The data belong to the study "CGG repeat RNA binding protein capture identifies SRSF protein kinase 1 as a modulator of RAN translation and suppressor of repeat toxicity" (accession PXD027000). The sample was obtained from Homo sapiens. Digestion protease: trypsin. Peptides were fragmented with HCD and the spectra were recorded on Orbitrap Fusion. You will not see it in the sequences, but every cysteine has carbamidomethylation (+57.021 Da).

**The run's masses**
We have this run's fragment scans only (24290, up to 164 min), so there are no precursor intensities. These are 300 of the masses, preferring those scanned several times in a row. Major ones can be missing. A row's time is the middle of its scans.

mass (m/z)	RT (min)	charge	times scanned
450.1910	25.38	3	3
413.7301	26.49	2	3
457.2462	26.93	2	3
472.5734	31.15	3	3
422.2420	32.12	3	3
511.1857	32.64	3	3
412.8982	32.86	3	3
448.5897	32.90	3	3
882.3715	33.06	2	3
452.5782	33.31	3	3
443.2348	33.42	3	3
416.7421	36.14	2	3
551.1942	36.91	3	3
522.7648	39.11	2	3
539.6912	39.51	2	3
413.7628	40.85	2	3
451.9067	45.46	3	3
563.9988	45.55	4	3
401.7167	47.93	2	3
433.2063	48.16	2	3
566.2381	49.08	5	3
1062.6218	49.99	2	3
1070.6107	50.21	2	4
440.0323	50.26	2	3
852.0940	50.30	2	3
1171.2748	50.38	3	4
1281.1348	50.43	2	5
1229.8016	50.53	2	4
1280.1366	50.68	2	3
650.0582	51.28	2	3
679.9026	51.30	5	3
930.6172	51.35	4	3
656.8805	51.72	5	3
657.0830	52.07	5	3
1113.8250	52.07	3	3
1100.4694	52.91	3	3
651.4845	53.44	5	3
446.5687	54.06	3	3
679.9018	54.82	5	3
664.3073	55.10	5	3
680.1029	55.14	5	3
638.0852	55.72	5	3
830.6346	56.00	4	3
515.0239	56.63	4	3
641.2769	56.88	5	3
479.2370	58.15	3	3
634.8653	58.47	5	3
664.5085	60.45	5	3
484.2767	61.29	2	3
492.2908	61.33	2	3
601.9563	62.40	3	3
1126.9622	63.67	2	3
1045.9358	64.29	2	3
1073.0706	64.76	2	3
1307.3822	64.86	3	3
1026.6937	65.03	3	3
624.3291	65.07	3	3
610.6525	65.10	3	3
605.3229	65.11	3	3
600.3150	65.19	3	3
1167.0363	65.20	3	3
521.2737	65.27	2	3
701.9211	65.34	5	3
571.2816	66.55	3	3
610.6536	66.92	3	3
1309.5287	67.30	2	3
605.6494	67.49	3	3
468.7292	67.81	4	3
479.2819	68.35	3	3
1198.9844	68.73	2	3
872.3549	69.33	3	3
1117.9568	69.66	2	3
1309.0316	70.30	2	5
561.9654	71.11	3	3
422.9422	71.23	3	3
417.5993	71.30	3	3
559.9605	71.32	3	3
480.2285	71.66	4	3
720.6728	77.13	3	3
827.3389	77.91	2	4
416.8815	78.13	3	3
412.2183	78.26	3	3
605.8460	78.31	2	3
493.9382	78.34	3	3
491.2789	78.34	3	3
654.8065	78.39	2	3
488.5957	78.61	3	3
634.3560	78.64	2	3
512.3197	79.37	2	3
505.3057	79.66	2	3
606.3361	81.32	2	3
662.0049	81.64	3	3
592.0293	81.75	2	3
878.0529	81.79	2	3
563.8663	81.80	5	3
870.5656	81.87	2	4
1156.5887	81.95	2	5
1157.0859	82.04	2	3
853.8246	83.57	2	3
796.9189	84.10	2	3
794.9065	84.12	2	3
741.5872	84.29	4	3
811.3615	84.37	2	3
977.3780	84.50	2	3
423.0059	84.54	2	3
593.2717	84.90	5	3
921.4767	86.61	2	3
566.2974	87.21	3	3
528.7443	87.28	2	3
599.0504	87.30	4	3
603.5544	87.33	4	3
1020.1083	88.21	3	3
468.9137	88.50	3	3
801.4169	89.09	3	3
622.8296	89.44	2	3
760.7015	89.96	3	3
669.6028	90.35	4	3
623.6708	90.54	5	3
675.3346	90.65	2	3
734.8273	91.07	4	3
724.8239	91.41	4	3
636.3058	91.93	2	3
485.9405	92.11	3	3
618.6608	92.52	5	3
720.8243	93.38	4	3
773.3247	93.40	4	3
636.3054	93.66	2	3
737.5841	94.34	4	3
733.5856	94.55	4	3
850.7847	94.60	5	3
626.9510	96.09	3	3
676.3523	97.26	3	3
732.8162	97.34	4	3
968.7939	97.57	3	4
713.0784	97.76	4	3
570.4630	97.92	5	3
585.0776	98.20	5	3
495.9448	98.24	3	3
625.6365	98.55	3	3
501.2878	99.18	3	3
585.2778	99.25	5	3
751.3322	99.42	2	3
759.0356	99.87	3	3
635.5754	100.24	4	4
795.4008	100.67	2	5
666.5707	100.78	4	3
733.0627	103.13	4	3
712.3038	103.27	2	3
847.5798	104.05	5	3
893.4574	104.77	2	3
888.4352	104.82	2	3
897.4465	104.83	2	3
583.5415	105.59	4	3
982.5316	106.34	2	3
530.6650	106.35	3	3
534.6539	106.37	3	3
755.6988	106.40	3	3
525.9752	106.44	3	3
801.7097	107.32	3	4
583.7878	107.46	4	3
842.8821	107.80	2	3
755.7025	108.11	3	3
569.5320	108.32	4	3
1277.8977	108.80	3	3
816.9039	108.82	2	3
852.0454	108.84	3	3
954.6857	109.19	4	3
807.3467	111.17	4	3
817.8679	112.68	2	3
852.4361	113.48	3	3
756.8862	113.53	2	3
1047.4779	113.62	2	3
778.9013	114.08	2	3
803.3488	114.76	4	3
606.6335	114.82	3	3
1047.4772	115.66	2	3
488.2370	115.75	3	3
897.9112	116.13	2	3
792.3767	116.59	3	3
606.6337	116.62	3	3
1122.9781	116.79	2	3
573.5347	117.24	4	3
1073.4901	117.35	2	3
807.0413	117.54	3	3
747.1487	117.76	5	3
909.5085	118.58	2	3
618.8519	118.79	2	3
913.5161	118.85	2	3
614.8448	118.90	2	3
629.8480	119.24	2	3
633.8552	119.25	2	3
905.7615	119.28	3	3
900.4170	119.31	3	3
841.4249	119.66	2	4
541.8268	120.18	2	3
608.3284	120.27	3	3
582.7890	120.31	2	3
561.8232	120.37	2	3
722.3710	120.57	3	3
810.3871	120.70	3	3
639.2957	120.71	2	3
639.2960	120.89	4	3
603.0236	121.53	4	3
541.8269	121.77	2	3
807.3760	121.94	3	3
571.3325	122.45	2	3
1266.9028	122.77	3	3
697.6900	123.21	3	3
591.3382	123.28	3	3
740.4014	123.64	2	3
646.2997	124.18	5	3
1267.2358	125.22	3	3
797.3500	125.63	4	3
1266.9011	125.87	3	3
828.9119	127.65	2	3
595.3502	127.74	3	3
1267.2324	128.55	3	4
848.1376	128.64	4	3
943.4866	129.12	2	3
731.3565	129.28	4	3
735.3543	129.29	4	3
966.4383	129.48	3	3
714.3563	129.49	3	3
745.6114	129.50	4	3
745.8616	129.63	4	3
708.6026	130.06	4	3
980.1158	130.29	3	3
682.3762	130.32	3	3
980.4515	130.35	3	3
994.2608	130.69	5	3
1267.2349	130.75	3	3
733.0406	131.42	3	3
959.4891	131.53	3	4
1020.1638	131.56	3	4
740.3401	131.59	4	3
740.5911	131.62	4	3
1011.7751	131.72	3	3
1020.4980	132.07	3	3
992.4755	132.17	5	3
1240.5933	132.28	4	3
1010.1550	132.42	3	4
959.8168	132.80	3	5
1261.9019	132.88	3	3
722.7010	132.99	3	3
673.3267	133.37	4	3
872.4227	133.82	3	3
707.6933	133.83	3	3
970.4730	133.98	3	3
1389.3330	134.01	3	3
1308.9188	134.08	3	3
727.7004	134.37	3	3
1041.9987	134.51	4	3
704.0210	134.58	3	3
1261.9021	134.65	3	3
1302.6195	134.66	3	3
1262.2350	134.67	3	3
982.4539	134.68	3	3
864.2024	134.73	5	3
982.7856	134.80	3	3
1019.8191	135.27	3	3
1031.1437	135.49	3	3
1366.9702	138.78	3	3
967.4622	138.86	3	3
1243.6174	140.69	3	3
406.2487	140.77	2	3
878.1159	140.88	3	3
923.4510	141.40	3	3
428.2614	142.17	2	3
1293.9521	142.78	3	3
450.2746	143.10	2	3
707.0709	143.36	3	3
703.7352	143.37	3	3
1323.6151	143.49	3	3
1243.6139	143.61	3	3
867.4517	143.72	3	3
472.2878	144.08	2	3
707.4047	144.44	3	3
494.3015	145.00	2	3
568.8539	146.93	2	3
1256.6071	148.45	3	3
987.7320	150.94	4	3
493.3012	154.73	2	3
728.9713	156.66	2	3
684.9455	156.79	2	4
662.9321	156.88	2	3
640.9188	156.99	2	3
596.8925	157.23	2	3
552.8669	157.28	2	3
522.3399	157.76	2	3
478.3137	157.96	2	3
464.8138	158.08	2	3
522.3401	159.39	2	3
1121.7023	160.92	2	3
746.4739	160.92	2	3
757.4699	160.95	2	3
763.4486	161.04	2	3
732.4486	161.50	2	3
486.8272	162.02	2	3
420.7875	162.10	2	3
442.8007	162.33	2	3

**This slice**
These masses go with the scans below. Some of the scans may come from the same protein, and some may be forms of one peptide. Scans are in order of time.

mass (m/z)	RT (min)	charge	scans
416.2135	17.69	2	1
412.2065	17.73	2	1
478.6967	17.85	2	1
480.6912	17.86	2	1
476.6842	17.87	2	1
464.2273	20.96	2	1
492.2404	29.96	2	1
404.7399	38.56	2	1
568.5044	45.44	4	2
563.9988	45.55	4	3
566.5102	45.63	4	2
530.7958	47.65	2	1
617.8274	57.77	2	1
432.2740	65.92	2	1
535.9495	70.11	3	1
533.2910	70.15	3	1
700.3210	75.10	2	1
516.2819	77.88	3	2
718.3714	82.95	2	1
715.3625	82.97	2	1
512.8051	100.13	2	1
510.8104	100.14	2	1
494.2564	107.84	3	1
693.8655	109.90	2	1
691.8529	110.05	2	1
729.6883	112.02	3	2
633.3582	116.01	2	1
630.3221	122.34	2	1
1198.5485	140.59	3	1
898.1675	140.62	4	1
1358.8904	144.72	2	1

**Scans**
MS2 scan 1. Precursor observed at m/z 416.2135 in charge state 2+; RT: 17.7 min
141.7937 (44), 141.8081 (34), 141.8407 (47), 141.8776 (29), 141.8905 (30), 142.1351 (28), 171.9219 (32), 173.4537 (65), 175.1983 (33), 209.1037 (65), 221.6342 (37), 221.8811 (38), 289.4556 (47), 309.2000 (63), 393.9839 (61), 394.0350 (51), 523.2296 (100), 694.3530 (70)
Peak identities:
309.2000	y3 +PGK(+8)
694.3530	y7
209.1037	b2 +HA
523.2296	b5 +AEN
ID: HAAENPGK(+8) (45%)

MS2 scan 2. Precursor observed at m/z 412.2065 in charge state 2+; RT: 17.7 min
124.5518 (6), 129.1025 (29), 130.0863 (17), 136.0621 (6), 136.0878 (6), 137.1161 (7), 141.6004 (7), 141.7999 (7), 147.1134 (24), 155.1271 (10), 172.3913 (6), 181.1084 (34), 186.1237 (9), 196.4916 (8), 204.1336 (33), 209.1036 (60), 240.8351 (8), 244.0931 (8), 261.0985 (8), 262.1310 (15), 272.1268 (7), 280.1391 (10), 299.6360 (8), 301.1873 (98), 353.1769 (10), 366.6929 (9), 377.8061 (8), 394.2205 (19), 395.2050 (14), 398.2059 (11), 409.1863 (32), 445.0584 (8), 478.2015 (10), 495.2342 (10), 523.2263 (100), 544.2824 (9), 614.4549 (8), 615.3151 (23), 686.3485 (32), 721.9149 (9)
Peak identities:
147.1134	y1 +K
204.1336	y2 +G
301.1873	y3 +P
544.2824	y5 +EN
615.3151	y6 +A
686.3485	y7 +A
209.1036	b2 +HA
280.1391	b3 +A
409.1863	b4 +E
523.2263	b5 +N
129.1025	y1-H2O
130.0863	y1-NH3
186.1237	y2-H2O
398.2059	y4-NH3
262.1310	b3-H2O
181.1084	a2
495.2342	a5
244.0931	internal-EN
272.1268	internal-AAE
ID: HAAENPGK (99%)

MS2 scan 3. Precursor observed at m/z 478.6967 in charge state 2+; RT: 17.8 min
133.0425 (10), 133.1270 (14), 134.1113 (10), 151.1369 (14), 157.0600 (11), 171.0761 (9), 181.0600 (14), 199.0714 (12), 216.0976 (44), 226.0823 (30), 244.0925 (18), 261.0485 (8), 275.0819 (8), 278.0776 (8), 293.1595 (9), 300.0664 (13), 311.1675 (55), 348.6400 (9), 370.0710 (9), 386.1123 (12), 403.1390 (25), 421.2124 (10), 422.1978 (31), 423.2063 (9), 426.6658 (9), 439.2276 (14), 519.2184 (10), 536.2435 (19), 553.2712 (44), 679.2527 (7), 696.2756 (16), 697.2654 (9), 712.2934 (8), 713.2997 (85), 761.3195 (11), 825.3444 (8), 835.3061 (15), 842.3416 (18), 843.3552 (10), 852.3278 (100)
Peak identities:
151.1369	y1 +K(+4)
311.1675	y2 +C
439.2276	y3 +Q
553.2712	y4 +N
713.2997	y5 +C
842.3416	y6 +E
244.0925	b2 +NE
133.1270	y1-H2O
134.1113	y1-NH3
293.1595	y2-H2O
422.1978	y3-NH3
536.2435	y4-NH3
696.2756	y5-NH3
348.6400	y5-NH3++
226.0823	b2-H2O
386.1123	b3-H2O
216.0976	a2
275.0819	internal-CN
403.1390	internal-CNQ
133.0425	immonium C(cam)
ID: NECNQCK(+4) (99%)

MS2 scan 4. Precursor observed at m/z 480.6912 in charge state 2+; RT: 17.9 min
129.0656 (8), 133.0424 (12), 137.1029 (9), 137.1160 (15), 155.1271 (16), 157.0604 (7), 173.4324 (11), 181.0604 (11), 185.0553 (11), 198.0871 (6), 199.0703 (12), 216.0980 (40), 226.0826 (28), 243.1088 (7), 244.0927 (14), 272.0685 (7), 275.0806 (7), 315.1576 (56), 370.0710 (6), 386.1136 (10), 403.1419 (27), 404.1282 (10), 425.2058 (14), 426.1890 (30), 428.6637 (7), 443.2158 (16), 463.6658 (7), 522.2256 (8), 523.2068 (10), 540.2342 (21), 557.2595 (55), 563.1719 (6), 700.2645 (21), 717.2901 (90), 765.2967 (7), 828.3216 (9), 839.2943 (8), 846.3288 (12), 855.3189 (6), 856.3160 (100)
Relative to scan 3, the neutral mass is about 3.99 Da heavier. Recurring here: that scan's b2. Moved by the same mass: that scan's y1 to 155.1271, y2 to 315.1576, y3 to 443.2158, y4 to 557.2595, y5 to 717.2901.
Peak identities:
155.1271	y1 +K(+8)
315.1576	y2 +C
443.2158	y3 +Q
557.2595	y4 +N
717.2901	y5 +C
846.3288	y6 +E
244.0927	b2 +NE
404.1282	b3 +C
137.1160	y1-H2O
425.2058	y3-H2O
426.1890	y3-NH3
540.2342	y4-NH3
700.2645	y5-NH3
828.3216	y6-H2O
226.0826	b2-H2O
386.1136	b3-H2O
216.0980	a2
243.1088	internal-NQ
275.0806	internal-CN
403.1419	internal-CNQ
563.1719	internal-CNQC
133.0424	immonium C(cam)
ID: NECNQCK(+8) (99%)

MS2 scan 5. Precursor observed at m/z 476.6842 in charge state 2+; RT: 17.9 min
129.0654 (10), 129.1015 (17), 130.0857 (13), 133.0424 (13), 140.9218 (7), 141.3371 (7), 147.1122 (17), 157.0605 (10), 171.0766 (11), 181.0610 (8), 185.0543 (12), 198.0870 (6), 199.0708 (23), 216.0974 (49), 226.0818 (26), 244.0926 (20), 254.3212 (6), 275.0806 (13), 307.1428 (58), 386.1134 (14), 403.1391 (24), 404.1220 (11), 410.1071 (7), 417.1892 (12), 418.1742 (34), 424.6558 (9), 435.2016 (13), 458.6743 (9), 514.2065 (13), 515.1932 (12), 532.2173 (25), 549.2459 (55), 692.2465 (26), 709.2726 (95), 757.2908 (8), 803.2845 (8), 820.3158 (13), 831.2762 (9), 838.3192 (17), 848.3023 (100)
Relative to scan 3, the neutral mass is about 4.03 Da lighter. The peaks in common include that scan's b2. Shifted by that mass: scan 3's y1 to 147.1122, y2 to 307.1428, y3 to 435.2016, y4 to 549.2459, y5 to 709.2726.
Peak identities:
147.1122	y1 +K
307.1428	y2 +C
435.2016	y3 +Q
549.2459	y4 +N
709.2726	y5 +C
838.3192	y6 +E
244.0926	b2 +NE
404.1220	b3 +C
129.1015	y1-H2O
130.0857	y1-NH3
417.1892	y3-H2O
418.1742	y3-NH3
532.2173	y4-NH3
692.2465	y5-NH3
820.3158	y6-H2O
226.0818	b2-H2O
386.1134	b3-H2O
216.0974	a2
275.0806	internal-CN
403.1391	internal-CNQ
133.0424	immonium C(cam)
ID: NECNQCK (99%)

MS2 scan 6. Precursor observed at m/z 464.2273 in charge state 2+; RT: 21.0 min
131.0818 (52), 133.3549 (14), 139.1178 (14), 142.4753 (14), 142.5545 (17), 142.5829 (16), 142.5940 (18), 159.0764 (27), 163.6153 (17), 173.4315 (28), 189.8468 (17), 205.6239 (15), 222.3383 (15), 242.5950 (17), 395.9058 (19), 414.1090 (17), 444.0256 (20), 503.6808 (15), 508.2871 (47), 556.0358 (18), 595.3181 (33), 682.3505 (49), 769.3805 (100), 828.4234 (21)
Peak identities:
508.2871	y4
595.3181	y5 +S
682.3505	y6 +S
769.3805	y7 +S
159.0764	b2 +SA
131.0818	a2
ID: SASSSPETR(+6) (99%)

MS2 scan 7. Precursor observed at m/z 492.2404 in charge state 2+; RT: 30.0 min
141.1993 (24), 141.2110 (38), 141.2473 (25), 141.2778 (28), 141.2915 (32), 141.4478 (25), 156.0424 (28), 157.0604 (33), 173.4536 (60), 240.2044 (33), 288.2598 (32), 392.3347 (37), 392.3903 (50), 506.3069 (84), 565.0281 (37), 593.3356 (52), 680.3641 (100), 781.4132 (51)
Peak identities:
506.3069	y4
593.3356	y5 +S
680.3641	y6 +S
781.4132	y7 +T
ID: SDTSSPEVR(+6) (99%)

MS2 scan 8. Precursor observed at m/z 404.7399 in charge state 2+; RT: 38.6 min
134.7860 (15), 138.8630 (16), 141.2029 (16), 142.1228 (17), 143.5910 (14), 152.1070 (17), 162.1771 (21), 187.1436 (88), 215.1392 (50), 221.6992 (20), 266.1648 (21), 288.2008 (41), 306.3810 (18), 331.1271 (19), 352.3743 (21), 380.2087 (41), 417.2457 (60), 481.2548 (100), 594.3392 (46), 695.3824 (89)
Peak identities:
266.1648	y2 +DK(+4)
380.2087	y3 +N
481.2548	y4 +T
594.3392	y5 +I
695.3824	y6 +T
215.1392	b2 +IT
187.1436	a2
331.1271	internal-TND
ID: ITITNDK(+4) (75%); else ITLTNDK(+4) (25%)
Mass alone cannot separate the I and L versions.

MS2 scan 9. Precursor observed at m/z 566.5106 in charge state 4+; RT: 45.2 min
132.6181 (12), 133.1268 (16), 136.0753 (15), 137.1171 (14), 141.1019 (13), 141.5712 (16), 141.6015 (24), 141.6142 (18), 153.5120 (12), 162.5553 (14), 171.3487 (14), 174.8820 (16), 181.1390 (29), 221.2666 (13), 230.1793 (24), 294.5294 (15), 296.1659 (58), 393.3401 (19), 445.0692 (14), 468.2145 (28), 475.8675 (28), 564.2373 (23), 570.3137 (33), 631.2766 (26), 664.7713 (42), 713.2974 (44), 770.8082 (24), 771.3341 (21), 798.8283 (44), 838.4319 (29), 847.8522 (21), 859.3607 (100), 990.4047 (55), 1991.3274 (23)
Peak identities:
181.1390	y1 +R(+6)
296.1659	y2 +D
468.2145	y4 +GD
631.2766	y5 +Y
859.3607	y8 +GGN
990.4047	y9 +M
564.2373	y10++ +H
664.7713	y13++ +GGS
713.2974	y14++ +P
475.8675	y14+++
798.8283	y17++ +GGG
570.3137	b6
838.4319	b10
141.1019	a2
230.1793	internal-PK(+4)
136.0753	immonium Y
ID: APK(+4)PDGPGGGPGGSHMGGNYGDDR(+6) (90%)

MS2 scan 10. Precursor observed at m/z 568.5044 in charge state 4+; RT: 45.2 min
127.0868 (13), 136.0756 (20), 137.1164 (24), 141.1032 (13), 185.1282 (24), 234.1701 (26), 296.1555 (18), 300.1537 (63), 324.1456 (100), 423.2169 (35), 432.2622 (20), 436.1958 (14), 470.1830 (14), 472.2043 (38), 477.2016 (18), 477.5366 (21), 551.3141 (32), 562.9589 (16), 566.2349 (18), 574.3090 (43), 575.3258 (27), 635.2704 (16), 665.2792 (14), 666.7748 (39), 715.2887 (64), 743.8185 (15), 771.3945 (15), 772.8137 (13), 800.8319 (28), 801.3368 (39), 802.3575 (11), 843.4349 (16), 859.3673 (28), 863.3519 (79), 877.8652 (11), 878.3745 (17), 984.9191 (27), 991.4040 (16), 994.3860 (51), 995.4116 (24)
Peak identities:
185.1282	y1 +R(+10)
300.1537	y2 +D
472.2043	y4 +GD
635.2704	y5 +Y
863.3519	y8 +GGN
994.3860	y9 +M
566.2349	y10++ +H
666.7748	y13++ +GGS
715.2887	y14++ +P
477.2016	y14+++
743.8185	y15++ +G
800.8319	y17++ +GG
877.8652	y19++ +GP
574.3090	b6
141.1032	a2
234.1701	internal-PK(+8)
436.1958	internal-PGGSH
136.0756	immonium Y
477.5366	y14+++ isotope
801.3368	y17++ isotope
878.3745	y19++ isotope
ID: APK(+8)PDGPGGGPGGSHMGGNYGDDR(+10) (99%)

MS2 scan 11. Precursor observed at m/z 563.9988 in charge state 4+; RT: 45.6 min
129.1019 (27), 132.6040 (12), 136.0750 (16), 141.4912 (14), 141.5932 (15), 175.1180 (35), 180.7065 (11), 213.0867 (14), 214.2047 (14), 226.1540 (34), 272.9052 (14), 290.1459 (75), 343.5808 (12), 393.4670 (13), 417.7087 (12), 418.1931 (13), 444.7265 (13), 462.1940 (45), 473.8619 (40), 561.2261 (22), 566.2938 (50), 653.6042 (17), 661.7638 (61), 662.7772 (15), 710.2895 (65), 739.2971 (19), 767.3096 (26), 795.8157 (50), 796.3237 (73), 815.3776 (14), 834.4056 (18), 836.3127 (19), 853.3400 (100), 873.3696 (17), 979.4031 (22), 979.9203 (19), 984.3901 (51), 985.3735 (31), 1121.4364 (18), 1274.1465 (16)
Peak identities:
175.1180	y1 +R
290.1459	y2 +D
462.1940	y4 +GD
739.2971	y6 +NY
796.3237	y7 +G
853.3400	y8 +G
984.3901	y9 +M
1121.4364	y10 +H
561.2261	y10++
661.7638	y13++ +GGS
710.2895	y14++ +P
473.8619	y14+++
767.3096	y16++ +GG
795.8157	y17++ +G
566.2938	b6
834.4056	b10
417.7087	b10++
836.3127	y8-NH3
213.0867	internal-PD
226.1540	internal-PK
136.0750	immonium Y
ID: APKPDGPGGGPGGSHMGGNYGDDR (99%)

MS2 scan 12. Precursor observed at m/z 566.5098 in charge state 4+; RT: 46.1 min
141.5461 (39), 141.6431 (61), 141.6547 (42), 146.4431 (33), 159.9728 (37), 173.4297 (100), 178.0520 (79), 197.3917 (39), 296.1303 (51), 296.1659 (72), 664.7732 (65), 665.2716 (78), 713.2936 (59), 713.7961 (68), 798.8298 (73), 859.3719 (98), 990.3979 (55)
Same precursor as scan 9. Shared peaks include that scan's y2, y8, y9, y13++, y14++ and y17++.
Peak identities:
296.1659	y2 +DR(+6)
859.3719	y8
990.3979	y9 +M
664.7732	y13++
713.2936	y14++ +P
798.8298	y17++ +GGG
665.2716	y13++ isotope
713.7961	y14++ isotope
ID: APK(+4)PDGPGGGPGGSHMGGNYGDDR(+6) (90%)

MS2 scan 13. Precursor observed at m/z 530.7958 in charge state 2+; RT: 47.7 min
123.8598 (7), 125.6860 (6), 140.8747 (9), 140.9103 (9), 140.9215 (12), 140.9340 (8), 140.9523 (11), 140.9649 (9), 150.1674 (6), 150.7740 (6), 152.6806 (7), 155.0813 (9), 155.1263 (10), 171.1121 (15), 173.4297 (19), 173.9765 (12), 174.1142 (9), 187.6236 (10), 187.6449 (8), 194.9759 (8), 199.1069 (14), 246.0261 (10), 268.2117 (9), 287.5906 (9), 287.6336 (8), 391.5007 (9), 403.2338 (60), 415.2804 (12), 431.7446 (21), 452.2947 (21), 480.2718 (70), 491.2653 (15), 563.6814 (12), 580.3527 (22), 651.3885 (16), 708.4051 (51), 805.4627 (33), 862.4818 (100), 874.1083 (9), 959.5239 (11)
Peak identities:
452.2947	y4
580.3527	y5 +Q
651.3885	y6 +A
708.4051	y7 +G
805.4627	y8 +P
403.2338	y8++
862.4818	y9 +G
431.7446	y9++
959.5239	y10 +P
480.2718	y10++
199.1069	b2 +TP
171.1121	a2
155.0813	internal-PG
ID: TPGPGAQSALR(+6) (99%)

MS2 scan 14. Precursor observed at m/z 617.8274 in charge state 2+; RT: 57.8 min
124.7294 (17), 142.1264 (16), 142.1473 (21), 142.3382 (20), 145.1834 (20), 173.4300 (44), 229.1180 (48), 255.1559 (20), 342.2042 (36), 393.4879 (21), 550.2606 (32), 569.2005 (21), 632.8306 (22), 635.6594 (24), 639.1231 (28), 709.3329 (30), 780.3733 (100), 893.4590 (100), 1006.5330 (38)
Peak identities:
709.3329	y6
780.3733	y7 +A
893.4590	y8 +I
1006.5330	y9 +I
229.1180	b2 +VE
342.2042	b3 +I
ID: VEIIANDQGNR(+6) (65%); else VEILANDQGNR(+6) (20%)
Mass alone cannot separate the I and L versions.

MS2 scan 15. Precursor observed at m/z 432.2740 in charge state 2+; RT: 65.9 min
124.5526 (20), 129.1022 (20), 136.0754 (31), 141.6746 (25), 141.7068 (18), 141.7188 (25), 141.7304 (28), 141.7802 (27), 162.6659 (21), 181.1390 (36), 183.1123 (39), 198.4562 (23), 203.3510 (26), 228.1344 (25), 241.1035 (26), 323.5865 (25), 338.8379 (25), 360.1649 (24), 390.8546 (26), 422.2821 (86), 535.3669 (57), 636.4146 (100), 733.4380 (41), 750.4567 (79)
Peak identities:
181.1390	y1 +R(+6)
422.2821	y3 +LQ
535.3669	y4 +L
636.4146	y5 +T
750.4567	y6 +N
228.1344	b2 +LN
ID: LNTLLQR(+6) (99%)

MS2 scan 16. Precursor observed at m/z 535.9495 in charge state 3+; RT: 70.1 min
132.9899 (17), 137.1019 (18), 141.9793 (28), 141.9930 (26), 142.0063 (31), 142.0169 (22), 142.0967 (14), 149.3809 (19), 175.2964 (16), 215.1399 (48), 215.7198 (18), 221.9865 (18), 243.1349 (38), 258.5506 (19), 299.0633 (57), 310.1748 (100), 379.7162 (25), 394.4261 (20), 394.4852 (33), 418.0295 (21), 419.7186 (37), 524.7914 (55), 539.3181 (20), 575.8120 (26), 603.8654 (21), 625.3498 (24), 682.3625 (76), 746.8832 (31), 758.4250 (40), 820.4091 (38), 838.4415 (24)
Peak identities:
539.3181	y4
838.4415	y7 +PSD
419.7186	y7++
524.7914	y9++ +PI
682.3625	y12++ +DVT
746.8832	y13++ +E
243.1349	b2 +IE
820.4091	y7-H2O
215.1399	a2
ID: IEDVTPIPSDSTR(+10)R(+10) (80%)

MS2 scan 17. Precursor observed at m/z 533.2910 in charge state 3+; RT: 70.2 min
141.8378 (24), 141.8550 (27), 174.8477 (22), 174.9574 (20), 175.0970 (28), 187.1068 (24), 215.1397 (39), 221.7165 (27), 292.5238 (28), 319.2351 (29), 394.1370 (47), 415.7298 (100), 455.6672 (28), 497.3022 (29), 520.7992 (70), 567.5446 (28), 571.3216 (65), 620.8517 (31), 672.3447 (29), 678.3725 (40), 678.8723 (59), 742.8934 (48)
Peak identities:
415.7298	y7++
520.7992	y9++ +PI
571.3216	y10++ +T
620.8517	y11++ +V
678.3725	y12++ +D
742.8934	y13++ +E
215.1397	a2
678.8723	y12++ isotope
ID: IEDVTPIPSDSTR(+6)R(+6) (90%)

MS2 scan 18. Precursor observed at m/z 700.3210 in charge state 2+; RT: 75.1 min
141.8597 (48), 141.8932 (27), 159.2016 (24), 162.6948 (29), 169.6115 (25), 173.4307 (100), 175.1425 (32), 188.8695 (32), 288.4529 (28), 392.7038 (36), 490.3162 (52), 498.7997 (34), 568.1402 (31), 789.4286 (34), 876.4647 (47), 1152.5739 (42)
Peak identities:
490.3162	y4
789.4286	y7 +SPD
876.4647	y8 +S
1152.5739	y10 +FE
ID: SCFESSPDPELK(+4) (90%)

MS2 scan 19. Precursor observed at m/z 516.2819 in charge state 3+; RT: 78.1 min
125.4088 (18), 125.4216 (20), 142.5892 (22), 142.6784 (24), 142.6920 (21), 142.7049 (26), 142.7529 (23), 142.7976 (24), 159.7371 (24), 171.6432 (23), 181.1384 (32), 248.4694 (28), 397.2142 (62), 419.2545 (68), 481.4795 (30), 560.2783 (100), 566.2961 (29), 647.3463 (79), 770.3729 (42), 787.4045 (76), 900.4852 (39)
Peak identities:
181.1384	y1 +R(+6)
397.2142	y3 +TD
560.2783	y4 +Y
787.4045	y6 +NL
900.4852	y7 +I
419.2545	b4
647.3463	b6 +PM
770.3729	y6-NH3
ID: K(+4)TGQPMINLYTDR(+6) (99%)

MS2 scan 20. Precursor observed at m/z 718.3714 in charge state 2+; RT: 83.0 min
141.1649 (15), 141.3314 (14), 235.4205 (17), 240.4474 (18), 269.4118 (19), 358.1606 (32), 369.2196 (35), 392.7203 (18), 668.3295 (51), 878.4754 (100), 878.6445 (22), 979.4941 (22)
Peak identities:
369.2196	y3 +STR(+6)
668.3295	y6 +PSD
878.4754	y8 +PI
358.1606	b3 +IED
ID: IEDVTPIPSDSTR(+6) (85%)

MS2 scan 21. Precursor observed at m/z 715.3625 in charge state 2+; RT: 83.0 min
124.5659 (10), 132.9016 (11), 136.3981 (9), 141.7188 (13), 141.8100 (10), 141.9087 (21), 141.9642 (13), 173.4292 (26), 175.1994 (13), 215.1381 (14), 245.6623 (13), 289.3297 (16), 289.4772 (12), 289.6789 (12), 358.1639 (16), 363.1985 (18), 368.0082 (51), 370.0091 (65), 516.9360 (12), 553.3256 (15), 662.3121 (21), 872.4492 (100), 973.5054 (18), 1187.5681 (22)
Compared with scan 20, the neutral mass is about 6.02 Da lighter. Recurring here: that scan's b3. Moved by the same mass: scan 20's y3 to 363.1985, y6 to 662.3121, y8 to 872.4492.
Peak identities:
363.1985	y3 +STR
662.3121	y6 +PSD
872.4492	y8 +PI
973.5054	y9 +T
1187.5681	y11 +DV
358.1639	b3 +IED
215.1381	a2
ID: IEDVTPIPSDSTR (99%)

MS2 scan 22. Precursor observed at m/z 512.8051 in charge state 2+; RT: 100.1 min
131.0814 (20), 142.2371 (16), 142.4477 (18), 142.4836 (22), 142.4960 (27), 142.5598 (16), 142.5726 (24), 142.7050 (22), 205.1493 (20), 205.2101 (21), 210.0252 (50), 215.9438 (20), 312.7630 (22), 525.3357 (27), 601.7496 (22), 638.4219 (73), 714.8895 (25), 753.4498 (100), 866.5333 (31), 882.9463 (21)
Peak identities:
525.3357	y4
638.4219	y5 +L
753.4498	y6 +D
866.5333	y7 +L
131.0814	a2
ID: GTLDLQVIR(+10) (99%)

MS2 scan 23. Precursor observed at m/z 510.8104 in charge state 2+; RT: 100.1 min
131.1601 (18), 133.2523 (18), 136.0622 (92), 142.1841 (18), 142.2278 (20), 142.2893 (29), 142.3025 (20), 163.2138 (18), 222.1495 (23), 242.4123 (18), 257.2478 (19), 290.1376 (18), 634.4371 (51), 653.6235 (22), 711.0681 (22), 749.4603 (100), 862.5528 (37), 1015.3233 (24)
Relative to scan 22, the neutral mass is about 3.99 Da lighter. Shifted by that mass: scan 22's y5 to 634.4371, y6 to 749.4603, y7 to 862.5528.
Peak identities:
634.4371	y5
749.4603	y6 +D
862.5528	y7 +L
ID: GTLDLQVIR(+6) (80%)

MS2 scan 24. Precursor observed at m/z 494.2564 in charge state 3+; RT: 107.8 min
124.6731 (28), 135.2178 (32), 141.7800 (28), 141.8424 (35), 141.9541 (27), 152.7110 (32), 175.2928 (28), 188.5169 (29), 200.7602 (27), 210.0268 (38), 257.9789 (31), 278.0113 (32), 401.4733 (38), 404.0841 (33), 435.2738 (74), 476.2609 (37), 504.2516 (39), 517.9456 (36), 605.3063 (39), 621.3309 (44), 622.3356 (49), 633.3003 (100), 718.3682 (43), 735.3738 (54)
Peak identities:
435.2738	y3 +LFR
621.3309	y5 +AD
735.3738	y6 +N
504.2516	b4
633.3003	b5 +E
476.2609	a4
ID: ARFEELNADLFR (90%)

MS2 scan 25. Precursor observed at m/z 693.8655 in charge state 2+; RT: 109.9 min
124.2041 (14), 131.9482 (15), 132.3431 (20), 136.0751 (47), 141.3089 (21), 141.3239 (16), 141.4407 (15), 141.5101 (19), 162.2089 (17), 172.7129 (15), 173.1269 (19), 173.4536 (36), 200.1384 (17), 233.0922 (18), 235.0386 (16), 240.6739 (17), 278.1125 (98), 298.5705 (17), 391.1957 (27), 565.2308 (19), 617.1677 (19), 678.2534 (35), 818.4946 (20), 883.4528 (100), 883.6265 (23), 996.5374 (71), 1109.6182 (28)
Peak identities:
883.4528	y8
996.5374	y9 +L
1109.6182	y10 +I
278.1125	b2 +YN
391.1957	b3 +I
136.0751	immonium Y
ID: YNILGTNTIMDK(+4) (75%)

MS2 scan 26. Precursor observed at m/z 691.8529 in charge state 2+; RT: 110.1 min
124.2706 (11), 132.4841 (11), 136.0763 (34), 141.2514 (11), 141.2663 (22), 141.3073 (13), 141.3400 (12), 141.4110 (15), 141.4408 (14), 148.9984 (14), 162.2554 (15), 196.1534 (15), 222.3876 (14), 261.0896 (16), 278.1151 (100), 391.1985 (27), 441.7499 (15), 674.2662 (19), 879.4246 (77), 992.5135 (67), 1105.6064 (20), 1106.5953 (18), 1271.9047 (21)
Peak identities:
879.4246	y8
992.5135	y9 +L
1105.6064	y10 +I
278.1151	b2 +YN
391.1985	b3 +I
261.0896	b2-NH3
136.0763	immonium Y
ID: YNILGTNTIMDK (90%)

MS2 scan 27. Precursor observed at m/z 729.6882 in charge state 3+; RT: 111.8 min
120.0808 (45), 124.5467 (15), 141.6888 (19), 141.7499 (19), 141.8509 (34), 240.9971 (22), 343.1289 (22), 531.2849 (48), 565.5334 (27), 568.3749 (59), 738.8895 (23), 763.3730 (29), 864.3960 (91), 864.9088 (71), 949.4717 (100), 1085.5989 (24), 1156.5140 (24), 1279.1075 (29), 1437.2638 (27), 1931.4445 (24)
Peak identities:
568.3749	y4
531.2849	y9++
763.3730	y13++
864.3960	y15++ +SD
949.4717	y17++ +GI
120.0808	immonium F
ID: AAFGISDSYVDGSSFDPQR(+6)R(+6) (90%)

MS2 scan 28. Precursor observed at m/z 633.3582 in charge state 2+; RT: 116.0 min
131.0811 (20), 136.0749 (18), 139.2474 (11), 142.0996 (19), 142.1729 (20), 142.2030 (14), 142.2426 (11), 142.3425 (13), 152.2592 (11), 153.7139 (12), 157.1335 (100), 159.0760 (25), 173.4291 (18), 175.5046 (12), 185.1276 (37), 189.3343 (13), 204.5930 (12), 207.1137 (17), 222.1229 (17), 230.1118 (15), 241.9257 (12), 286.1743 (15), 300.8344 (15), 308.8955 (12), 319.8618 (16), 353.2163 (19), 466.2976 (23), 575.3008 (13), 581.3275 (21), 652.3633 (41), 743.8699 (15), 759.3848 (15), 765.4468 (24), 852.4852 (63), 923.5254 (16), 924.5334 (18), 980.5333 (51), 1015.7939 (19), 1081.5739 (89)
Peak identities:
353.2163	y3 +MAK(+4)
466.2976	y4 +I
581.3275	y5 +D
652.3633	y6 +A
765.4468	y7 +L
852.4852	y8 +S
923.5254	y9 +A
980.5333	y10 +G
1081.5739	y11 +T
185.1276	b2 +AI
286.1743	b3 +T
157.1335	a2
131.0811	internal-TG-CO
159.0760	internal-TG
230.1118	internal-TGA
924.5334	y9 isotope
ID: AITGASLADIMAK(+4) (99%)

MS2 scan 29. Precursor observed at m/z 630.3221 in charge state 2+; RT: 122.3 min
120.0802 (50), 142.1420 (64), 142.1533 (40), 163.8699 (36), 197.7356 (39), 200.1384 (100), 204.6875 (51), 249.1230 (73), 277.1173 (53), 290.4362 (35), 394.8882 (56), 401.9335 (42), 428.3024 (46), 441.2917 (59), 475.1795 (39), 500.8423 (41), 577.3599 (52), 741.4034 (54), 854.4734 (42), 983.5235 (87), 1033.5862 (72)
Peak identities:
441.2917	y3 +LFR(+6)
741.4034	y6 +NAD
854.4734	y7 +L
983.5235	y8 +E
277.1173	b2 +FE
249.1230	a2
120.0802	immonium F
ID: FEELNADLFR(+6) (85%)

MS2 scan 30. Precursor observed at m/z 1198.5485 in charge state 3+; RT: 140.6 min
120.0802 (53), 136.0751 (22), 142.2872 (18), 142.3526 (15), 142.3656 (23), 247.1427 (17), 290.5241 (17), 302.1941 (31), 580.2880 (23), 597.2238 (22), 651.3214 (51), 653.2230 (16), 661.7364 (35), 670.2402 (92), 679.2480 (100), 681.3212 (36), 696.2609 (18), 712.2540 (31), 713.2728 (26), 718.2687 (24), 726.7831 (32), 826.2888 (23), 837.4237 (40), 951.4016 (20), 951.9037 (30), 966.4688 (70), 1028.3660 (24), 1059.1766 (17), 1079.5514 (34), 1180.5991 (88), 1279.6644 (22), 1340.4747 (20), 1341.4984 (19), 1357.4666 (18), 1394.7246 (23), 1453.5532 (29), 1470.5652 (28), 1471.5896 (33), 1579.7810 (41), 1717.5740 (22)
Peak identities:
302.1941	y2 +FK(+8)
580.2880	y4 +DY
651.3214	y5 +A
837.4237	y7 +SV
966.4688	y8 +E
1079.5514	y9 +I
1180.5991	y10 +T
1279.6644	y11 +V
1579.7810	y14 +GEN
597.2238	b5
712.2540	b6 +D
826.2888	b7 +N
1028.3660	b9 +SD
1357.4666	b12 +NNT
679.2480	b12++
1470.5652	b13 +I
951.4016	b17++
1340.4747	b12-NH3
670.2402	b12-H2O++
1453.5532	b13-NH3
726.7831	b13-H2O++
247.1427	internal-FV
120.0802	immonium F
136.0751	immonium Y
951.9037	b17++ isotope
ID: HDSEQDNSDNNTIFVQGLGENVTIESVADYFK(+8) (99%)

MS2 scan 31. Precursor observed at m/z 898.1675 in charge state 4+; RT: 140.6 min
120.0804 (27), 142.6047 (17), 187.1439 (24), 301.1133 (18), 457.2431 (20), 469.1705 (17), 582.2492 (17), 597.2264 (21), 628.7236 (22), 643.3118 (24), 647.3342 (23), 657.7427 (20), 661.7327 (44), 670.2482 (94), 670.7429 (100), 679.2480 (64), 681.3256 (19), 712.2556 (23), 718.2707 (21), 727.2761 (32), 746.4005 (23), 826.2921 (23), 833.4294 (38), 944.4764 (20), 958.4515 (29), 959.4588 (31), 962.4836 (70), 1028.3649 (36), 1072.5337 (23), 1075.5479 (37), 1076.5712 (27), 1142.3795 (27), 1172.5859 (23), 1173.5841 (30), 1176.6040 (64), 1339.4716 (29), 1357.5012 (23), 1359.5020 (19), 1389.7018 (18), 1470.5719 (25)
Relative to scan 30, the neutral mass is about 3.98 Da lighter. The peaks in common include scan 30's b5, b6, b7, b9, b12++ and b13. Moved by the same mass: scan 30's y5 to 647.3342, y7 to 833.4294, y8 to 962.4836, y9 to 1075.5479, y10 to 1176.6040.
Peak identities:
647.3342	y5
746.4005	y6 +V
833.4294	y7 +S
962.4836	y8 +E
1075.5479	y9 +I
1176.6040	y10 +T
1389.7018	y12 +NV
469.1705	b4
597.2264	b5 +Q
712.2556	b6 +D
826.2921	b7 +N
1028.3649	b9 +SD
1142.3795	b10 +N
628.7236	b11++ +N
1357.5012	b12 +T
679.2480	b12++
1470.5719	b13 +I
944.4764	y8-H2O
1339.4716	b12-H2O
670.2482	b12-H2O++
670.7429	b12-NH3++
727.2761	b13-NH3++
301.1133	internal-GEN
120.0804	immonium F
ID: HDSEQDNSDNNTIFVQGLGENVTIESVADYFK(+4) (99%)

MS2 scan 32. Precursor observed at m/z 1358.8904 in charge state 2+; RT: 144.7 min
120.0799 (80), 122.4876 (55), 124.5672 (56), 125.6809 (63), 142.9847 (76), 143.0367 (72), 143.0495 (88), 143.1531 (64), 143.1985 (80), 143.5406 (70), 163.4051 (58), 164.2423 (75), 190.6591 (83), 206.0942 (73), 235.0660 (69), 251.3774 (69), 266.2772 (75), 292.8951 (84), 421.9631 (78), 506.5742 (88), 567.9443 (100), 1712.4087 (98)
Peak identities: no assignments
ID: no peptide assigned

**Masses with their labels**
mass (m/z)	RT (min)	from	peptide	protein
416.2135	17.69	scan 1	HAAENPGK(+8) (only a guess)	HNRNPU, if the peptide is right
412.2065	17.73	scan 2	HAAENPGK	HNRNPU
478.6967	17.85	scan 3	NECNQCK(+4)	FUS
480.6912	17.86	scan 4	NECNQCK(+8)	FUS
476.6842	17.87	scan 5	NECNQCK	FUS
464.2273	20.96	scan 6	SASSSPETR(+6)	SRRM2
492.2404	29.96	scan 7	SDTSSPEVR(+6)	SRRM2
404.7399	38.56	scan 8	ITITNDK(+4) (I or L uncertain)	HSPA8 (or a close relative)
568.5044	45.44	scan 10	APK(+8)PDGPGGGPGGSHMGGNYGDDR(+10)	FUS
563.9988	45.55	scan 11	APKPDGPGGGPGGSHMGGNYGDDR	FUS
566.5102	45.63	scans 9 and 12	APK(+4)PDGPGGGPGGSHMGGNYGDDR(+6)	FUS
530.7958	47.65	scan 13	TPGPGAQSALR(+6)	RPS14
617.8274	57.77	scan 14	VEIIANDQGNR(+6) (I or L uncertain)	HSPA8 (or a close relative)
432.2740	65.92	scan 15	LNTLLQR(+6)	HNRNPU (or a close relative)
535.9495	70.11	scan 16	IEDVTPIPSDSTR(+10)R(+10) (uncertain)	RPS14, if the peptide is right
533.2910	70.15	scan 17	IEDVTPIPSDSTR(+6)R(+6)	RPS14
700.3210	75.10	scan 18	SCFESSPDPELK(+4)	SRRM2
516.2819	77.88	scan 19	K(+4)TGQPMINLYTDR(+6)	FUS
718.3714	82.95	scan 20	IEDVTPIPSDSTR(+6)	RPS14
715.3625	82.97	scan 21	IEDVTPIPSDSTR	RPS14
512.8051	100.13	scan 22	GTLDLQVIR(+10)	SPINDOC
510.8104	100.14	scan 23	GTLDLQVIR(+6) (uncertain)	SPINDOC, if the peptide is right
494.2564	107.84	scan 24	ARFEELNADLFR	HSPA8 (or a close relative)
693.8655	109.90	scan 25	YNILGTNTIMDK(+4) (uncertain)	HNRNPU, if the peptide is right
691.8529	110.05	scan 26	YNILGTNTIMDK	HNRNPU
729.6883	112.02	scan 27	AAFGISDSYVDGSSFDPQR(+6)R(+6)	SRRM2
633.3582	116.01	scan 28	AITGASLADIMAK(+4)	RPL24
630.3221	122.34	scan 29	FEELNADLFR(+6)	HSPA8 (or a close relative)
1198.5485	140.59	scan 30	HDSEQDNSDNNTIFVQGLGENVTIESVADYFK(+8)	FUS
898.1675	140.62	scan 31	HDSEQDNSDNNTIFVQGLGENVTIESVADYFK(+4)	FUS
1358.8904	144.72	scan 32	unassigned	-

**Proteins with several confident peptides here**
- Scans 2, 15 and 26: 3 peptides of Heterogeneous nuclear ribonucleoprotein U (HNRNPU, Q00839). These scans cover residues 517-536 and 552-558 of its 825 residues. 1 of the peptides could also come from a close relative. Scans 1 and 25 may belong here too.
- Scans 3, 4, 5, 9, 10, 11, 12, 19, 30 and 31: 4 peptides of RNA-binding protein FUS (FUS, P35637). These scans cover residues 275-306, 316-328 and 442-472 of its 526 residues.
- Scans 6, 7, 18 and 27: 4 peptides of Serine/arginine repetitive matrix protein 2 (SRRM2, Q9UQ35). These scans cover residues 137-156, 871-882, 1069-1077 and 1709-1717 of its 2752 residues.
- Scans 8, 14, 24 and 29: 4 peptides of Heat shock cognate 71 kDa protein (HSPA8, P11142). These scans cover residues 26-36, 300-311 and 501-507 of its 646 residues. Each could also come from a close relative.
- Scans 13, 17, 20 and 21: 3 peptides of Small ribosomal subunit protein uS11 (RPS14, P62263). These scans cover residues 107-117 and 129-142 of its 151 residues. Scan 16 may belong here too.